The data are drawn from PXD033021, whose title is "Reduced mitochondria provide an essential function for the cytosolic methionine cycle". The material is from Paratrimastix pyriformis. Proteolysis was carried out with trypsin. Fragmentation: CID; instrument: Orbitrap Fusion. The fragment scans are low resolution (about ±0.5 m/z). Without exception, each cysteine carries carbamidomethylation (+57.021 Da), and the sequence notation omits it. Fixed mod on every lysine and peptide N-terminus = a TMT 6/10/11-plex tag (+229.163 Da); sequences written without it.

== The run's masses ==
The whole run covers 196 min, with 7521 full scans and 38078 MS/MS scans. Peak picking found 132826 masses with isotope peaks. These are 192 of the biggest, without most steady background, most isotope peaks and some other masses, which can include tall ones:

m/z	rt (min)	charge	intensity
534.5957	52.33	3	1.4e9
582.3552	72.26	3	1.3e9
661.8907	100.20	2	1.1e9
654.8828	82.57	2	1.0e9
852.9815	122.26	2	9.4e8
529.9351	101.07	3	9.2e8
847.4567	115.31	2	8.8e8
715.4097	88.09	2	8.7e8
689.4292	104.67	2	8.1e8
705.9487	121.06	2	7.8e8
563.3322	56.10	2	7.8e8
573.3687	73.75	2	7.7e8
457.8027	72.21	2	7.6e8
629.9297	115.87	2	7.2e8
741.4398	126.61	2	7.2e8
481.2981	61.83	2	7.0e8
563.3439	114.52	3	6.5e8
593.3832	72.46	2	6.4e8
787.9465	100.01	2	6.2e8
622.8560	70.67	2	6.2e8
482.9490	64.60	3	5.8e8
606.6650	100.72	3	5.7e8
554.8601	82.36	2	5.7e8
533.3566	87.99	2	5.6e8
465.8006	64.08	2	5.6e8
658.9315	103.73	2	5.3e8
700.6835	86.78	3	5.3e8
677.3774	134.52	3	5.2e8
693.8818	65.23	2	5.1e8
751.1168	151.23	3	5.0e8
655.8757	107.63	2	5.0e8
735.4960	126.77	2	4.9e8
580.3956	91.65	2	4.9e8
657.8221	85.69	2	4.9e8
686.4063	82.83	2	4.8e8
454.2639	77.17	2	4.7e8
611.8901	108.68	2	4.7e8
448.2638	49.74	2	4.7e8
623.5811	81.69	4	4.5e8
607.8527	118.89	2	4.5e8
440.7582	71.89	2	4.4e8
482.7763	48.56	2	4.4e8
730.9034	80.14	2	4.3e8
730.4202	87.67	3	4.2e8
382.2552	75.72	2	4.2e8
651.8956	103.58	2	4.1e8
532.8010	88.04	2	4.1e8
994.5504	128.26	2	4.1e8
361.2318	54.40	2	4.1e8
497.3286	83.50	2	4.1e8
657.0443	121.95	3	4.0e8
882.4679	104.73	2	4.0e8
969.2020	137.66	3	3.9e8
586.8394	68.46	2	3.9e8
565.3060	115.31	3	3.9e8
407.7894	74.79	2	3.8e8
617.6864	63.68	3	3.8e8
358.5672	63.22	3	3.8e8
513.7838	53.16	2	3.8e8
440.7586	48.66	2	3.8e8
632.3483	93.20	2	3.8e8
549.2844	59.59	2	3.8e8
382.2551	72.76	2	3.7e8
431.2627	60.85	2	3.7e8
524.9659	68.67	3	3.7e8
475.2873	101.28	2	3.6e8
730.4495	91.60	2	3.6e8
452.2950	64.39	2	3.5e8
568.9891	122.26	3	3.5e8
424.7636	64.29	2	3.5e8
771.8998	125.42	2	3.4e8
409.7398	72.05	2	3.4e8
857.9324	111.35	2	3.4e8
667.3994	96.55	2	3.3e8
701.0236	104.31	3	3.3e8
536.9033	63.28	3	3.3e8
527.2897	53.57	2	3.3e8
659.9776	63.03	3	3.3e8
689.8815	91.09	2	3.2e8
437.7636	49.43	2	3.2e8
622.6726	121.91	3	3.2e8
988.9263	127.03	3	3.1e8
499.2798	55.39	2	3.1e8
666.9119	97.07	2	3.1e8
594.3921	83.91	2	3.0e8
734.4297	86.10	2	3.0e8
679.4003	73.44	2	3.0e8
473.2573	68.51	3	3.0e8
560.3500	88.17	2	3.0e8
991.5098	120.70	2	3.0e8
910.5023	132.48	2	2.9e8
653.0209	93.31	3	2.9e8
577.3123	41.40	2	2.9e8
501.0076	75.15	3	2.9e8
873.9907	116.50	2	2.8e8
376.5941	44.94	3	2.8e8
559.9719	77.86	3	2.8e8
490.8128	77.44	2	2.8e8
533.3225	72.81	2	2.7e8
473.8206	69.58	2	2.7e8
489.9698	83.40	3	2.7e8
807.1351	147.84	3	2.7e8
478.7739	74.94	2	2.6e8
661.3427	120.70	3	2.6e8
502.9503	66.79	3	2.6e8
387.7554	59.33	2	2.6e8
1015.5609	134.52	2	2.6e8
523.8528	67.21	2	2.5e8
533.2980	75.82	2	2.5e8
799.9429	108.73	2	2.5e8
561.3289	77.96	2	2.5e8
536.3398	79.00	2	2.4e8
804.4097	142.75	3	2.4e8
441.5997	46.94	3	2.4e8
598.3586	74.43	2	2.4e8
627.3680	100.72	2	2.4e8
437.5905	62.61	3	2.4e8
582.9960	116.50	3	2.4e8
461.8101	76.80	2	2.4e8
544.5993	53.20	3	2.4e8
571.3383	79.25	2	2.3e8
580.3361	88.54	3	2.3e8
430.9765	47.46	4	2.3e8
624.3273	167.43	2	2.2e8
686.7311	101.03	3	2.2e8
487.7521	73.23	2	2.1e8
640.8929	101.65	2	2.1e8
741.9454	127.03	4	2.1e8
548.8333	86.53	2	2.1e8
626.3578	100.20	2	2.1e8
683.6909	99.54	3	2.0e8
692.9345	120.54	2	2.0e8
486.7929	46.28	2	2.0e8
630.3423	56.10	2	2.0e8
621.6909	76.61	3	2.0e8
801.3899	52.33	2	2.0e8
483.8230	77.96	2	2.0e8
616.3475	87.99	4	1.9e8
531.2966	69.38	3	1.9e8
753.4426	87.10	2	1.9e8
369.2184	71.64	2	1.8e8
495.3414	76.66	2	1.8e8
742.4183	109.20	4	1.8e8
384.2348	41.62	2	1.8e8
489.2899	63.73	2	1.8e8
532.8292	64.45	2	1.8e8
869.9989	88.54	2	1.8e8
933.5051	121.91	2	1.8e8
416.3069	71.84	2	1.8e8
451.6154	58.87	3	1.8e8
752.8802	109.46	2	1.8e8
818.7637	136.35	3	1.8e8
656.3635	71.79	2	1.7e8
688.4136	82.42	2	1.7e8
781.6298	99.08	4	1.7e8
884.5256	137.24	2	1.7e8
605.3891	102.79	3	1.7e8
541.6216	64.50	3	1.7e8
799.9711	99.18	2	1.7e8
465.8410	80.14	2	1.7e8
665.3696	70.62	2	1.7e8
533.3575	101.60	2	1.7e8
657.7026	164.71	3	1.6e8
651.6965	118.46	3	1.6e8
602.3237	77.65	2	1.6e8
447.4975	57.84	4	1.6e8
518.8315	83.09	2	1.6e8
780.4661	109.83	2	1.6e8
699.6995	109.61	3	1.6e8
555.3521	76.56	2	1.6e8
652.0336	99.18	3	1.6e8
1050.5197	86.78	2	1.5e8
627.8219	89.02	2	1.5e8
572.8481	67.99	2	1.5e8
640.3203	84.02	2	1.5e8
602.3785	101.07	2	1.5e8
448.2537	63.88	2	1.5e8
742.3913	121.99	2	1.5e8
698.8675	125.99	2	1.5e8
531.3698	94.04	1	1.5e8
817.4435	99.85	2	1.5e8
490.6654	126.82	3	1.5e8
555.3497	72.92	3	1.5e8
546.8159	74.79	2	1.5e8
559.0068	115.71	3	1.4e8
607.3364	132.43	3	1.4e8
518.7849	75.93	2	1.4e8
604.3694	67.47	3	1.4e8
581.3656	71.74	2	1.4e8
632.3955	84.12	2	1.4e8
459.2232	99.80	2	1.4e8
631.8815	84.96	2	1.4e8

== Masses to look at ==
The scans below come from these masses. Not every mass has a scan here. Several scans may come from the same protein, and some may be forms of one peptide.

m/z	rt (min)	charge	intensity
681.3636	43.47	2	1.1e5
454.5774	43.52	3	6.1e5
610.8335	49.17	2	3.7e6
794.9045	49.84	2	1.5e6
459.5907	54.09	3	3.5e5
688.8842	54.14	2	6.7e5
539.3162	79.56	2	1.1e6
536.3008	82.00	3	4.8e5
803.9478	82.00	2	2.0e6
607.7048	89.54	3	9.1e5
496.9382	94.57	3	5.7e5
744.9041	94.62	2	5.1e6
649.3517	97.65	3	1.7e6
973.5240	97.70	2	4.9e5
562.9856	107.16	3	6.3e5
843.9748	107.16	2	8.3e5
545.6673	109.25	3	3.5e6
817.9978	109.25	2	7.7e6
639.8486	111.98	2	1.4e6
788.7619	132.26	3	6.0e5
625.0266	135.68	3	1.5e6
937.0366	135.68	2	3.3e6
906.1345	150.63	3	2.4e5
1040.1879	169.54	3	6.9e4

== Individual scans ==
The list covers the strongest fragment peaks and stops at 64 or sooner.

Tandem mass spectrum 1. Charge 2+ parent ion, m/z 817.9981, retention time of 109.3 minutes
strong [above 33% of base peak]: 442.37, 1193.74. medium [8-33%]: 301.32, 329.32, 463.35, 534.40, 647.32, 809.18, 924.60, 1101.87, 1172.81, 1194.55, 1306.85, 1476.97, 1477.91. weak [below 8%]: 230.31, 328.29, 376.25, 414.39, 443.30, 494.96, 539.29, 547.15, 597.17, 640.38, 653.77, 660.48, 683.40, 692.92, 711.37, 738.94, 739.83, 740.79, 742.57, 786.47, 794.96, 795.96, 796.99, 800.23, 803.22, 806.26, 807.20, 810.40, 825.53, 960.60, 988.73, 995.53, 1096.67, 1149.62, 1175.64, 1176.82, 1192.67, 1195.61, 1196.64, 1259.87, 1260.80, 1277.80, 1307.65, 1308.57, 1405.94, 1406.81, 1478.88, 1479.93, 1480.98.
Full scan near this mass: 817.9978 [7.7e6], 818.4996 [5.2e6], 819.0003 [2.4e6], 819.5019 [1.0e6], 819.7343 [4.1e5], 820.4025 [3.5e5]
Ions assigned:
mz,ion
301.32,a1
329.32,b1
376.25,y1
414.39,a2
442.37,b2
443.30,b2 isotope
463.35,y2
534.40,y3
640.38,b4
647.32,y4
711.37,b5
809.18,parent-H2O++
825.53,b6
924.60,y6
960.60,a7
988.73,b7
995.53,y7
1096.67,y8
1101.87,b8
1172.81,b9
1175.64,y9-H2O
1176.82,y9-H2O isotope
1193.74,y9
1194.55,y9 isotope
1259.87,b10
1260.80,b10 isotope
1306.85,y10
Proposed sequence: VLPTANYLASK, 99%
From: Squalene-tetrahymanol cyclase (H3K1N9)

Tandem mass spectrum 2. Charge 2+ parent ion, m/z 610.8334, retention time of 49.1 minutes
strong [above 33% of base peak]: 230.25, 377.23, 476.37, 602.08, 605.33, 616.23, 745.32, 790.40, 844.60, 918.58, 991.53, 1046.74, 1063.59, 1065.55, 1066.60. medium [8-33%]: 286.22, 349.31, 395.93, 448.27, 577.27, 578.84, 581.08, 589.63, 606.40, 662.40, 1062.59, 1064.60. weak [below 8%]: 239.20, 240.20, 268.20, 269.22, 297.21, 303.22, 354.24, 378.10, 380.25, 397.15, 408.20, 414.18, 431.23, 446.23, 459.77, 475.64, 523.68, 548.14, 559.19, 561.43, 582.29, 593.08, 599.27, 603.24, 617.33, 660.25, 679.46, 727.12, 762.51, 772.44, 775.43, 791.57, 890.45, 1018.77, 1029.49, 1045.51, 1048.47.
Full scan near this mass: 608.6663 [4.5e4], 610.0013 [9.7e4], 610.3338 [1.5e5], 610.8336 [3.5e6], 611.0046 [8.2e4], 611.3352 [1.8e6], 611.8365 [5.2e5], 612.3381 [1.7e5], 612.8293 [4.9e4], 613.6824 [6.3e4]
Ions assigned:
mz,ion
286.22,y2-NH3
303.22,y2
349.31,a1
377.23,b1
378.10,b1 isotope
431.23,y3
448.27,a2
476.37,b2
559.19,y4
577.27,a3
599.27,y5-NH3
602.08,parent-H2O++
605.33,b3
606.40,b3 isotope
616.23,y5
617.33,y5 isotope
662.40,b4
745.32,y6
772.44,b5-H2O
790.40,b5
791.57,b5 isotope
844.60,y7
918.58,b6
1029.49,b7-NH3
1046.74,b7
Proposed sequence: FVEGQQQR, 99%
From: Uncharacterized protein (PAPYR_1041, A0ABQ8UYD3)

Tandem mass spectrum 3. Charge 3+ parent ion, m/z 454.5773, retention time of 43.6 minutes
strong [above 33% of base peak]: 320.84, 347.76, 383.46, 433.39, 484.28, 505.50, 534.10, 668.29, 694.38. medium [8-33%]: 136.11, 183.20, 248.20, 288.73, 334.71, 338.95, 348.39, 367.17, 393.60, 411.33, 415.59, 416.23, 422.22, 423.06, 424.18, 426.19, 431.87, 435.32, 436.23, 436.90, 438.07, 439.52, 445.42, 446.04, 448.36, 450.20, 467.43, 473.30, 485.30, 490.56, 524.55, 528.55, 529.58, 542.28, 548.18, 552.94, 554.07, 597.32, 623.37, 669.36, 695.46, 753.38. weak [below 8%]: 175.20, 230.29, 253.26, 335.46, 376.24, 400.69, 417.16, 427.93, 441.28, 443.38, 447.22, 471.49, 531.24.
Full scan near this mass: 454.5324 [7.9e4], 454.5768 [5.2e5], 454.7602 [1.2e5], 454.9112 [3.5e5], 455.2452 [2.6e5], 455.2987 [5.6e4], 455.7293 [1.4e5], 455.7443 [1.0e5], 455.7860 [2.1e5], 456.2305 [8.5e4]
Ions assigned:
mz,ion
136.11,Imm-Y
175.20,y1
347.76,y6++
383.46,b5++ or y3
448.36,b2
484.28,y4
485.30,y4 isotope
490.56,b7++
505.50,b3
531.24,y9++
597.32,y5
668.29,b4
669.36,b4 isotope
694.38,y6
695.46,y6 isotope
Proposed sequence: AM(+15.99)GYPITHAR, 99%
From: Squalene-tetrahymanol cyclase (H3K1N9)

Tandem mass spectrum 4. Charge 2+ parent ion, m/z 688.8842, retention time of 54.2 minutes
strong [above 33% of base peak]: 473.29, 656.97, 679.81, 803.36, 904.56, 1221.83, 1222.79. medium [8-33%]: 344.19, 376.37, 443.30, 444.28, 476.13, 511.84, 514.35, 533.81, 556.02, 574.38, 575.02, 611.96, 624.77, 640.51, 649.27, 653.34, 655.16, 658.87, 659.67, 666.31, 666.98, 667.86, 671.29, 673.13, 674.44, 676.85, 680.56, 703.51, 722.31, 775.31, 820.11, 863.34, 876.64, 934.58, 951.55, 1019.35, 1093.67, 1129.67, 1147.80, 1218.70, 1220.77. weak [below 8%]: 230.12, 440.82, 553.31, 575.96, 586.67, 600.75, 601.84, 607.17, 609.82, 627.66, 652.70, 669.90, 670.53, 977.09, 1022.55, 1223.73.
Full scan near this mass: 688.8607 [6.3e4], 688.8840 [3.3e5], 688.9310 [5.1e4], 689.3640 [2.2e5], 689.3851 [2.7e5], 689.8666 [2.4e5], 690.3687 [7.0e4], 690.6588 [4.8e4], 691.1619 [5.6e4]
Ions assigned:
mz,ion
344.19,b2
376.37,y1
443.30,b3
473.29,y2
514.35,b4
574.38,y3
674.44,b5
679.81,parent-H2O++
703.51,y4
803.36,b6
863.34,y5
904.56,b7
934.58,y6
Proposed sequence: GGVACETPK, 99%
From: Splicing factor 3B subunit 1 (PAPYR_8983, A0ABQ8UF48)

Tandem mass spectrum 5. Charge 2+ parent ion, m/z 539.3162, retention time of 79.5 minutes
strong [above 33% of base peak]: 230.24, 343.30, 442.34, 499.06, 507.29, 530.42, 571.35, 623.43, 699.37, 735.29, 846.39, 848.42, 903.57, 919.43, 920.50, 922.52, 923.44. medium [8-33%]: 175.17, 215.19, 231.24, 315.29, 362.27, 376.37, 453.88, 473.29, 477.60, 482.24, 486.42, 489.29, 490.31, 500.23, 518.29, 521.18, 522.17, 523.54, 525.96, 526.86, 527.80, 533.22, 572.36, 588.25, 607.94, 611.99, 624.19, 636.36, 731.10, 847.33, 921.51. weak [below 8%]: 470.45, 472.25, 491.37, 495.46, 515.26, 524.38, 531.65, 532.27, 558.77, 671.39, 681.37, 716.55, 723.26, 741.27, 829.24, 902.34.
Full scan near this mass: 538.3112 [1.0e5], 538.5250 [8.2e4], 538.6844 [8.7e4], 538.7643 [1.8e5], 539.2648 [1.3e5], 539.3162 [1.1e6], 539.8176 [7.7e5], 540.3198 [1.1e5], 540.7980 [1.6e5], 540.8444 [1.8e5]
Ions assigned:
mz,ion
175.17,y1
215.19,y2-NH3
315.29,a1
343.30,b1
362.27,y3-NH3
442.34,b2
489.29,y4-H2O
507.29,y4
530.42,parent-H2O++
571.35,b3
572.36,b3 isotope
636.36,y5
671.39,a4
681.37,b4-H2O
699.37,b4
735.29,y6
846.39,b5
847.33,b5 isotope
903.57,b6
Proposed sequence: LVEQFGR, 99%
From: Vps53 (PAPYR_3146, A0ABQ8UMX6)

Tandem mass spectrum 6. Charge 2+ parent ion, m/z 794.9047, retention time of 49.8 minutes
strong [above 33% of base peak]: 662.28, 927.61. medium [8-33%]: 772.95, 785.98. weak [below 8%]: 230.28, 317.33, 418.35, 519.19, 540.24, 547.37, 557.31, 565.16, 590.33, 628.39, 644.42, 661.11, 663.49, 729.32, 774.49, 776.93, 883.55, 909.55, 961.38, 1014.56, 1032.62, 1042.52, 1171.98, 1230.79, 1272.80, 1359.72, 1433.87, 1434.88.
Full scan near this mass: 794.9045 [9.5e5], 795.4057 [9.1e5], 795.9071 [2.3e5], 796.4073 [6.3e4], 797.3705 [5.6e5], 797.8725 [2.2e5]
Ions assigned:
mz,ion
317.33,b1
418.35,b2
547.37,b3
557.31,y5
628.39,y6
644.42,b4-H2O
662.28,b4
785.98,parent-H2O++
909.55,y9-H2O
927.61,y9
1014.56,b8-H2O
1032.62,b8
1042.52,y10
1230.79,b10
1272.80,y12
Proposed sequence: STEDPTTAPTPSR, 99%
From: Splicing factor 3B subunit 1 (PAPYR_8983, A0ABQ8UF48)

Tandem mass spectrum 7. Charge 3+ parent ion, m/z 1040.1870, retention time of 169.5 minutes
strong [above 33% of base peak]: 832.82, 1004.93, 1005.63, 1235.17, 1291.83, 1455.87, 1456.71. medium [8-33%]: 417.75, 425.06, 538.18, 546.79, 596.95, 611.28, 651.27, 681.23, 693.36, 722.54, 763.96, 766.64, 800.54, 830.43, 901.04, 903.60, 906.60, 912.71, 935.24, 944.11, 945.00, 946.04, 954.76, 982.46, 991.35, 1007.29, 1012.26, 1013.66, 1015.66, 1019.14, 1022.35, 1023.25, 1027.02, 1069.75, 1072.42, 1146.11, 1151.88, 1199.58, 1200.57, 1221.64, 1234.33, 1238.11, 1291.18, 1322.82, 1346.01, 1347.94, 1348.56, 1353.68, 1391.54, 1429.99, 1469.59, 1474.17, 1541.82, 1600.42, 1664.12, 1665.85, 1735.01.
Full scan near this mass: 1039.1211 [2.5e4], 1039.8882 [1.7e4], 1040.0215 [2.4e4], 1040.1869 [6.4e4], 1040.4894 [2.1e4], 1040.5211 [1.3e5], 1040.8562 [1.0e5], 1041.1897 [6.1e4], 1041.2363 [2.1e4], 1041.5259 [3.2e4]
Ions assigned:
mz,ion
425.06,y3
538.18,y4
651.27,y5
722.54,y6
830.43,b6
832.82,y15++
1004.93,y18-H2O++
1221.64,b9
1291.18,b22++
1347.94,b23++
1455.87,b11
1456.71,b11 isotope
Proposed sequence: GIPYGLDFEYAPDVDDTAEVAILYSR, 90%
From: Squalene-tetrahymanol cyclase (H3K1N9)

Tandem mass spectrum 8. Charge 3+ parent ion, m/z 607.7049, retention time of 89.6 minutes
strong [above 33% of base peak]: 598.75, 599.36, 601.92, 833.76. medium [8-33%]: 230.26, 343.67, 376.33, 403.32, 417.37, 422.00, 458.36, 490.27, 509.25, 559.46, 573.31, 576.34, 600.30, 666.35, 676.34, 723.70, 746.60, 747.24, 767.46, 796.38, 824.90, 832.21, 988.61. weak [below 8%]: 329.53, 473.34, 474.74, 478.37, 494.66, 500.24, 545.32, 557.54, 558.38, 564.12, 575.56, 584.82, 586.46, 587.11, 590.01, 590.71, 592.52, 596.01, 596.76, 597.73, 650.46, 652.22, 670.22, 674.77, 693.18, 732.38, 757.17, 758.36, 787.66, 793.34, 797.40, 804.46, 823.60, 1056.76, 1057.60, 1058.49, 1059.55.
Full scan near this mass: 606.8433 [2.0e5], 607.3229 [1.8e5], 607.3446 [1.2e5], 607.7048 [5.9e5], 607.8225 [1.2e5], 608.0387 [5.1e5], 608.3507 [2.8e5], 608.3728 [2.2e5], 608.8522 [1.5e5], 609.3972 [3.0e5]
Ions assigned:
mz,ion
343.67,b2++
376.33,y1
417.37,b3++
473.34,y2-NH3
490.27,y2
509.25,b5++
559.46,y7-H2O++
573.31,b6++
601.92,parent-H2O+++
666.35,b7++
676.34,y3
723.70,b8++
747.24,y8++
804.46,y4
833.76,b3
988.61,y6
Proposed sequence: VKFPSQWNK, 99%
From: U3 small nucleolar ribonucleoprotein IMP3 (PAPYR_6780, A0ABQ8UEH6)

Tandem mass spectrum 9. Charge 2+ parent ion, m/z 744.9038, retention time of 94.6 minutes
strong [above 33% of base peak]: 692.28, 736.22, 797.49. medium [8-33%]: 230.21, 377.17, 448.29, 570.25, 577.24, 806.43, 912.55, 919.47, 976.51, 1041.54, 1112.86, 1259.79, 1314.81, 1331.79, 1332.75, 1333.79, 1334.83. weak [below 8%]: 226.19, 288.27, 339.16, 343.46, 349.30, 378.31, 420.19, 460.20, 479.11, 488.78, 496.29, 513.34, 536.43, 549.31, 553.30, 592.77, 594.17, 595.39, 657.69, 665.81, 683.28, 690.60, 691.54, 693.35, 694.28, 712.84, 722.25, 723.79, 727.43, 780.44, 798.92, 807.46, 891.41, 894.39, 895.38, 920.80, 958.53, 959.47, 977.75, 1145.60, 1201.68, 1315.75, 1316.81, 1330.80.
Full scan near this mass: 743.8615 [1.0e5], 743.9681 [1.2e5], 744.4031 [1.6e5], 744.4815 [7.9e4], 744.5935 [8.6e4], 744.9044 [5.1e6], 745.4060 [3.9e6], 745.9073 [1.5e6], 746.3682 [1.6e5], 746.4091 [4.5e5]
Ions assigned:
mz,ion
288.27,y2
349.30,a1
377.17,b1
378.31,b1 isotope
420.19,a2
448.29,b2
496.29,y4-NH3
513.34,y4
549.31,a3
553.30,y5-NH3
570.25,y5
577.24,b3
683.28,y6
692.28,b4
693.35,b4 isotope
736.22,parent-H2O++
780.44,y7-NH3
797.49,y7
806.43,b5
807.46,b5 isotope
891.41,a6
895.38,y8-NH3
912.55,y8
919.47,b6
958.53,b7-H2O
959.47,b7-NH3
976.51,b7
1041.54,y9
1201.68,b9
1314.81,b10
1315.75,b10 isotope
Proposed sequence: FAEDNLGPQLR, 99%
From: Uncharacterized protein (PAPYR_1041, A0ABQ8UYD3)

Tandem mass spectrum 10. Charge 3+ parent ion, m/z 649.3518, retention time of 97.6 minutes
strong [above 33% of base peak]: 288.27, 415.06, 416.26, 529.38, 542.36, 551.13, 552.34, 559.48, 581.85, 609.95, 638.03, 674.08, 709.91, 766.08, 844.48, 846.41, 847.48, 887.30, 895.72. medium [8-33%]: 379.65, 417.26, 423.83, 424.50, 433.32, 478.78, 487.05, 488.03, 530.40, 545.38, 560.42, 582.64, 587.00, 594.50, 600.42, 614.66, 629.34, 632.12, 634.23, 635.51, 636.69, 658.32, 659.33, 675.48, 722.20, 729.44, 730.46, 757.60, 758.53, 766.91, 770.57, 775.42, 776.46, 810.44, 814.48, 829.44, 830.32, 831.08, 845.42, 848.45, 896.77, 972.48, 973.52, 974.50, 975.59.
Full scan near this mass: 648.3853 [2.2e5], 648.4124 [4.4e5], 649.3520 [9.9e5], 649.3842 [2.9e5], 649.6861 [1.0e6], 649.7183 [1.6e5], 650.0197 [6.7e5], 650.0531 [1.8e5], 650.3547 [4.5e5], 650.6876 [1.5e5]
Ions assigned:
mz,ion
288.27,y2
416.26,y3
417.26,y3 isotope
478.78,b7-H2O++
487.05,y8++
529.38,y4
545.38,b3
551.13,y9++
600.42,b9-H2O++
658.32,y5
729.44,y6
766.08,b12++
775.42,b5
844.48,y7
846.41,b6
847.48,b6 isotope
972.48,y8
Proposed sequence: TTLETAQQDAELQLR, 99%
From: Component of dynein regulatory complex (PAPYR_5113, A0ABQ8UIJ5)

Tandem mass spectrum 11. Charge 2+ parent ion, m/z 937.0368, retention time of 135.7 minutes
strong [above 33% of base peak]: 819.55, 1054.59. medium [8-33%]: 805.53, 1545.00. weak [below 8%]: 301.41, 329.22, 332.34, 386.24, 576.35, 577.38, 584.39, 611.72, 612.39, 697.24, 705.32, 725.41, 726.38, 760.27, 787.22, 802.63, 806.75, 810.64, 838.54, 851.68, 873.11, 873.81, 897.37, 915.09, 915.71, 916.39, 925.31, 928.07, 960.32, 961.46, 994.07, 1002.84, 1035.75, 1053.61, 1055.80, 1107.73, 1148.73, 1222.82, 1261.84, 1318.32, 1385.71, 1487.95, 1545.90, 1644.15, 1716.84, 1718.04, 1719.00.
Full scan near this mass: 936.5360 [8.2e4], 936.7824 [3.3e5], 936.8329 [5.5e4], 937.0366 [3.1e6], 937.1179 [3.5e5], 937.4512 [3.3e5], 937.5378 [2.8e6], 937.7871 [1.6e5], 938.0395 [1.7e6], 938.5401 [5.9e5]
Ions assigned:
mz,ion
301.41,a1
329.22,b1
386.24,b2
612.39,b4
725.41,b5
726.38,b5 isotope
819.55,y7
838.54,b6
928.07,parent-H2O++
1035.75,y9
1054.59,b8
1148.73,y10
1222.82,b10
1261.84,y11
1487.95,y13
1545.00,y14
1545.90,y14 isotope
Proposed sequence: VGPEIITDPAYLVTR, 99%
From: U3 small nucleolar ribonucleoprotein IMP3 (PAPYR_6780, A0ABQ8UEH6)

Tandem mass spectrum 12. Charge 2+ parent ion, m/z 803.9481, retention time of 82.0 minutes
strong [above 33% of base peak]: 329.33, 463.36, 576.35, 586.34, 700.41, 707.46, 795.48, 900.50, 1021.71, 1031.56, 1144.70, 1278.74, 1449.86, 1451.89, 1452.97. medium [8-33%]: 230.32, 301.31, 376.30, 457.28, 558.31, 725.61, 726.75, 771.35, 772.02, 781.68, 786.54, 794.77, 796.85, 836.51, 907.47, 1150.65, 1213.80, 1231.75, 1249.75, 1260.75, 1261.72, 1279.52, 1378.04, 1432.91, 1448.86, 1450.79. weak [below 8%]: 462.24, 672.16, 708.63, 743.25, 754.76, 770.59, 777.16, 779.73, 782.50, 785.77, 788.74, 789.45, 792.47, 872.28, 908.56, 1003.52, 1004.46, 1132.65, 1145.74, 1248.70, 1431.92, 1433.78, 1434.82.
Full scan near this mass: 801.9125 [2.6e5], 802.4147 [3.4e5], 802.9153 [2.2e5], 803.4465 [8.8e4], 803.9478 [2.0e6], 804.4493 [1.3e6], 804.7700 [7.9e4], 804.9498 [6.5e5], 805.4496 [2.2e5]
Ions assigned:
mz,ion
301.31,a1
329.33,b1
376.30,y1
457.28,b2
463.36,y2
558.31,a3 or y3-H2O
576.35,y3
586.34,b3
700.41,b4
707.46,y4
708.63,y4 isotope
771.35,b5
794.77,parent-H2O++
836.51,y5
900.50,b6
907.47,y6
908.56,y6 isotope
1004.46,y7-NH3
1021.71,y7
1031.56,b7
1132.65,y8-H2O
1144.70,b8
1145.74,b8 isotope
1150.65,y8
1231.75,b9
1260.75,y9-H2O
1261.72,y9-NH3
1278.74,y9
Proposed sequence: VQENAEMLSK, 99%
From: Component of dynein regulatory complex (PAPYR_5113, A0ABQ8UIJ5)

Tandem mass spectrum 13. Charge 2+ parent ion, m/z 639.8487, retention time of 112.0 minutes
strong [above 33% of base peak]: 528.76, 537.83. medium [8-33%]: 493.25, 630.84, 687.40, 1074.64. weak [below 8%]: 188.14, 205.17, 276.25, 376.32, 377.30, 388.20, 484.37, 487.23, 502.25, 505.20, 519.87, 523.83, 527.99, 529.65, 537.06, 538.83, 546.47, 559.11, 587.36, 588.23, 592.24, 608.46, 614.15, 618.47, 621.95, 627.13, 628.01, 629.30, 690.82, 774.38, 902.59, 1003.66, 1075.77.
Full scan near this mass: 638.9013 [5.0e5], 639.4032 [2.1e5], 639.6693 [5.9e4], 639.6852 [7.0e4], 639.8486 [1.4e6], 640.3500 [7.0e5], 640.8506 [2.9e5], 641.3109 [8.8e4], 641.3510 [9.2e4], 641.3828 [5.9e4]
Ions assigned:
mz,ion
188.14,y1-NH3
205.17,y1
276.25,y2
377.30,y3
592.24,y5
630.84,parent-H2O++
687.40,b5
902.59,b7
1003.66,b8
1074.64,b9
1075.77,b9 isotope
Proposed sequence: GLSTVSQTAW, 99%
From: Squalene-tetrahymanol cyclase (H3K1N9)

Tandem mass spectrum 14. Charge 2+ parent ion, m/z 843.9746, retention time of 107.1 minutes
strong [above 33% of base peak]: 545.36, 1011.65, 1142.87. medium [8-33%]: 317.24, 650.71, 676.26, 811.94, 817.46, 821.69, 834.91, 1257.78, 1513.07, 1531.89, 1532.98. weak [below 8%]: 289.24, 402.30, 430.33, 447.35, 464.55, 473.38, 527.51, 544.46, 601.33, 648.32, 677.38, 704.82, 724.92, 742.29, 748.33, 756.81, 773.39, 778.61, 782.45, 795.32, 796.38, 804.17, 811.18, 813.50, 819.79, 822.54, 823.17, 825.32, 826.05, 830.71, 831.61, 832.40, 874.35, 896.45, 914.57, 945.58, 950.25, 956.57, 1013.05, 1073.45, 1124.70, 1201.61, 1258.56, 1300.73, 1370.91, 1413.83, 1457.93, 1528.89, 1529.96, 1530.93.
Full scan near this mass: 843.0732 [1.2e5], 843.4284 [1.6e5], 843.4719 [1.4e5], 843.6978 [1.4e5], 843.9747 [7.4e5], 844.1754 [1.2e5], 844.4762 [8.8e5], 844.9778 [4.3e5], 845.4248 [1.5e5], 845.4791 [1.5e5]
Ions assigned:
mz,ion
289.24,a1
317.24,b1
402.30,a2
430.33,b2
545.36,b3
648.32,a4
676.26,b4
677.38,b4 isotope
773.39,b5
813.50,y7
834.91,parent-H2O++
914.57,y8
945.58,b7
1011.65,y9
1124.70,y10-H2O
1142.87,y10
1201.61,b9
1257.78,y11
1300.73,b10
1370.91,y12
1413.83,b11
1513.07,b12
Proposed sequence: SIDMPTAQQVLVR, 99%
From: Uncharacterized protein (PAPYR_1041, A0ABQ8UYD3)

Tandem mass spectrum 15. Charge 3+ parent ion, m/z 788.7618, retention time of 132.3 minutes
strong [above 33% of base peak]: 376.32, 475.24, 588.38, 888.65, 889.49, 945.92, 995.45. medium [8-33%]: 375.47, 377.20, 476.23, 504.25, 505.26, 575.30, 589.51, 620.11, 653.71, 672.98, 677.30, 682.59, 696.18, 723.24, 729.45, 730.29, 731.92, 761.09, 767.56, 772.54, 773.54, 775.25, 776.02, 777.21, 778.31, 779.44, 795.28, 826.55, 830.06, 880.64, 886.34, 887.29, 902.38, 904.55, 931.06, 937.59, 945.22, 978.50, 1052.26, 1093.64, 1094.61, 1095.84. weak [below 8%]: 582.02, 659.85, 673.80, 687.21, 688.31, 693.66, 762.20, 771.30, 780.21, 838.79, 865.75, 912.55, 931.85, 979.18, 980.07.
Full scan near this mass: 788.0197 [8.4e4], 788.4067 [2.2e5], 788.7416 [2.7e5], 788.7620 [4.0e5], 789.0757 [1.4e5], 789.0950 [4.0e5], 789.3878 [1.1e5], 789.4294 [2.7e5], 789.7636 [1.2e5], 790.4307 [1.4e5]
Ions assigned:
mz,ion
376.32,y1
377.20,y1 isotope
475.24,y2
476.23,y2 isotope
588.38,y3
589.51,y3 isotope
687.21,b11-H2O++
731.92,b12++
775.25,b13++
902.38,y6
945.92,b16++
978.50,b7
995.45,b17++
1093.64,b8
Proposed sequence: SICGMSIDPNSASNLLVK, 90%
From: a variant or close relative of Uncharacterized protein (PAPYR_1041, A0ABQ8UYD3)

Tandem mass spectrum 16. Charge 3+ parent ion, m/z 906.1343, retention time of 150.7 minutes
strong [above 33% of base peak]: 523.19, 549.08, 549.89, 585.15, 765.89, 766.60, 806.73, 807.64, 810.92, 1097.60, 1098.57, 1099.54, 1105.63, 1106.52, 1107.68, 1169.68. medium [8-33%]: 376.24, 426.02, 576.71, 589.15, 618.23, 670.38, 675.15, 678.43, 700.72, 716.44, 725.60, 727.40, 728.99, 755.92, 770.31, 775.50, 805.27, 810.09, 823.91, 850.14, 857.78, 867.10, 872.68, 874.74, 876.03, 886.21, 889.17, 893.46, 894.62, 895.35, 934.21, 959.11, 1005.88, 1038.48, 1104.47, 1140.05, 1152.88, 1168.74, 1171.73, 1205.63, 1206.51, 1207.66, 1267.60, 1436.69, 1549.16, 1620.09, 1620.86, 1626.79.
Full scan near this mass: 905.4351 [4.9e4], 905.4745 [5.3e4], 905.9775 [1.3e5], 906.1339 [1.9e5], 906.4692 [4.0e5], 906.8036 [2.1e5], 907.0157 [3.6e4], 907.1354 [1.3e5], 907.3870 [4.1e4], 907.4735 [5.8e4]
Ions assigned:
mz,ion
376.24,y1
523.19,y2
585.15,y9++
618.23,b4
670.38,y3
716.44,b12-H2O++
725.60,b12++
727.40,y4
765.89,b13-H2O++
806.73,y13++
850.14,b15-H2O++
893.46,b16-H2O++
1097.60,y8
1098.57,y8 isotope
1105.63,b9
1168.74,y9
1267.60,y10
Proposed sequence: ALFGGPEGFPCSVAPSGEGFFK, 90%
From: Vps53 (PAPYR_3146, A0ABQ8UMX6)

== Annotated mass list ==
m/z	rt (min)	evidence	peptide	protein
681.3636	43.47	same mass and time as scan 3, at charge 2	AM(+15.99)GYPITHAR	Squalene-tetrahymanol cyclase (H3K1N9)
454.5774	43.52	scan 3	AM(+15.99)GYPITHAR	Squalene-tetrahymanol cyclase (H3K1N9)
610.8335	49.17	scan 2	FVEGQQQR	Uncharacterized protein (A0ABQ8UYD3)
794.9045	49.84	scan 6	STEDPTTAPTPSR	Splicing factor 3B subunit 1 (A0ABQ8UF48)
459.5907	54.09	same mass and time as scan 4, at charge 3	GGVACETPK	Splicing factor 3B subunit 1 (A0ABQ8UF48)
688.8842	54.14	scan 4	GGVACETPK	Splicing factor 3B subunit 1 (A0ABQ8UF48)
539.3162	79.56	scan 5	LVEQFGR	Vps53 (A0ABQ8UMX6)
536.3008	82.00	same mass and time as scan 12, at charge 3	VQENAEMLSK	Component of dynein regulatory complex (A0ABQ8UIJ5)
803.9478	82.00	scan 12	VQENAEMLSK	Component of dynein regulatory complex (A0ABQ8UIJ5)
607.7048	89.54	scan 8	VKFPSQWNK	U3 small nucleolar ribonucleoprotein IMP3 (A0ABQ8UEH6)
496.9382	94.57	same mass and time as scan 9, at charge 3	FAEDNLGPQLR	Uncharacterized protein (A0ABQ8UYD3)
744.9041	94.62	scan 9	FAEDNLGPQLR	Uncharacterized protein (A0ABQ8UYD3)
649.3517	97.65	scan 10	TTLETAQQDAELQLR	Component of dynein regulatory complex (A0ABQ8UIJ5)
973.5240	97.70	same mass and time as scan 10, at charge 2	TTLETAQQDAELQLR	Component of dynein regulatory complex (A0ABQ8UIJ5)
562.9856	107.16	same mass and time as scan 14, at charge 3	SIDMPTAQQVLVR	Uncharacterized protein (A0ABQ8UYD3)
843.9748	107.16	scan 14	SIDMPTAQQVLVR	Uncharacterized protein (A0ABQ8UYD3)
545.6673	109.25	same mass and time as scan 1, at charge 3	VLPTANYLASK	Squalene-tetrahymanol cyclase (H3K1N9)
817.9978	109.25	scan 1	VLPTANYLASK	Squalene-tetrahymanol cyclase (H3K1N9)
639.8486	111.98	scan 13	GLSTVSQTAW	Squalene-tetrahymanol cyclase (H3K1N9)
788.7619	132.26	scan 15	SICGMSIDPNSASNLLVK	a variant or close relative of Uncharacterized protein (A0ABQ8UYD3)
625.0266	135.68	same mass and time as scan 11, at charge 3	VGPEIITDPAYLVTR	U3 small nucleolar ribonucleoprotein IMP3 (A0ABQ8UEH6)
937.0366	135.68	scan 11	VGPEIITDPAYLVTR	U3 small nucleolar ribonucleoprotein IMP3 (A0ABQ8UEH6)
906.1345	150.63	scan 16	ALFGGPEGFPCSVAPSGEGFFK	Vps53 (A0ABQ8UMX6)
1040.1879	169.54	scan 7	GIPYGLDFEYAPDVDDTAEVAILYSR	Squalene-tetrahymanol cyclase (H3K1N9)

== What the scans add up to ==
- Scans 1, 3, 7 and 13: 4 peptides of Squalene-tetrahymanol cyclase (H3K1N9). These scans cover residues 125-134, 371-381, 398-423 and 592-601 of its 682 residues.
- Scans 2, 9, 14 and 15: 4 peptides of Uncharacterized protein (PAPYR_1041, A0ABQ8UYD3) or of its close relatives.
- Scans 4 and 6: 2 peptides of Splicing factor 3B subunit 1 (PAPYR_8983, A0ABQ8UF48). These scans cover residues 44-56 and 88-96 of its 204 residues.
- Scans 5 and 16: 2 peptides of Vps53 (PAPYR_3146, A0ABQ8UMX6). These scans cover residues 374-380 and 699-720 of its 764 residues.
- Scans 8 and 11: 2 peptides of U3 small nucleolar ribonucleoprotein IMP3 (PAPYR_6780, A0ABQ8UEH6). These scans cover residues 15-23 and 137-151 of its 183 residues.
- Scans 10 and 12: 2 peptides of Component of dynein regulatory complex (PAPYR_5113, A0ABQ8UIJ5). These scans cover residues 36-50 and 191-200 of its 604 residues.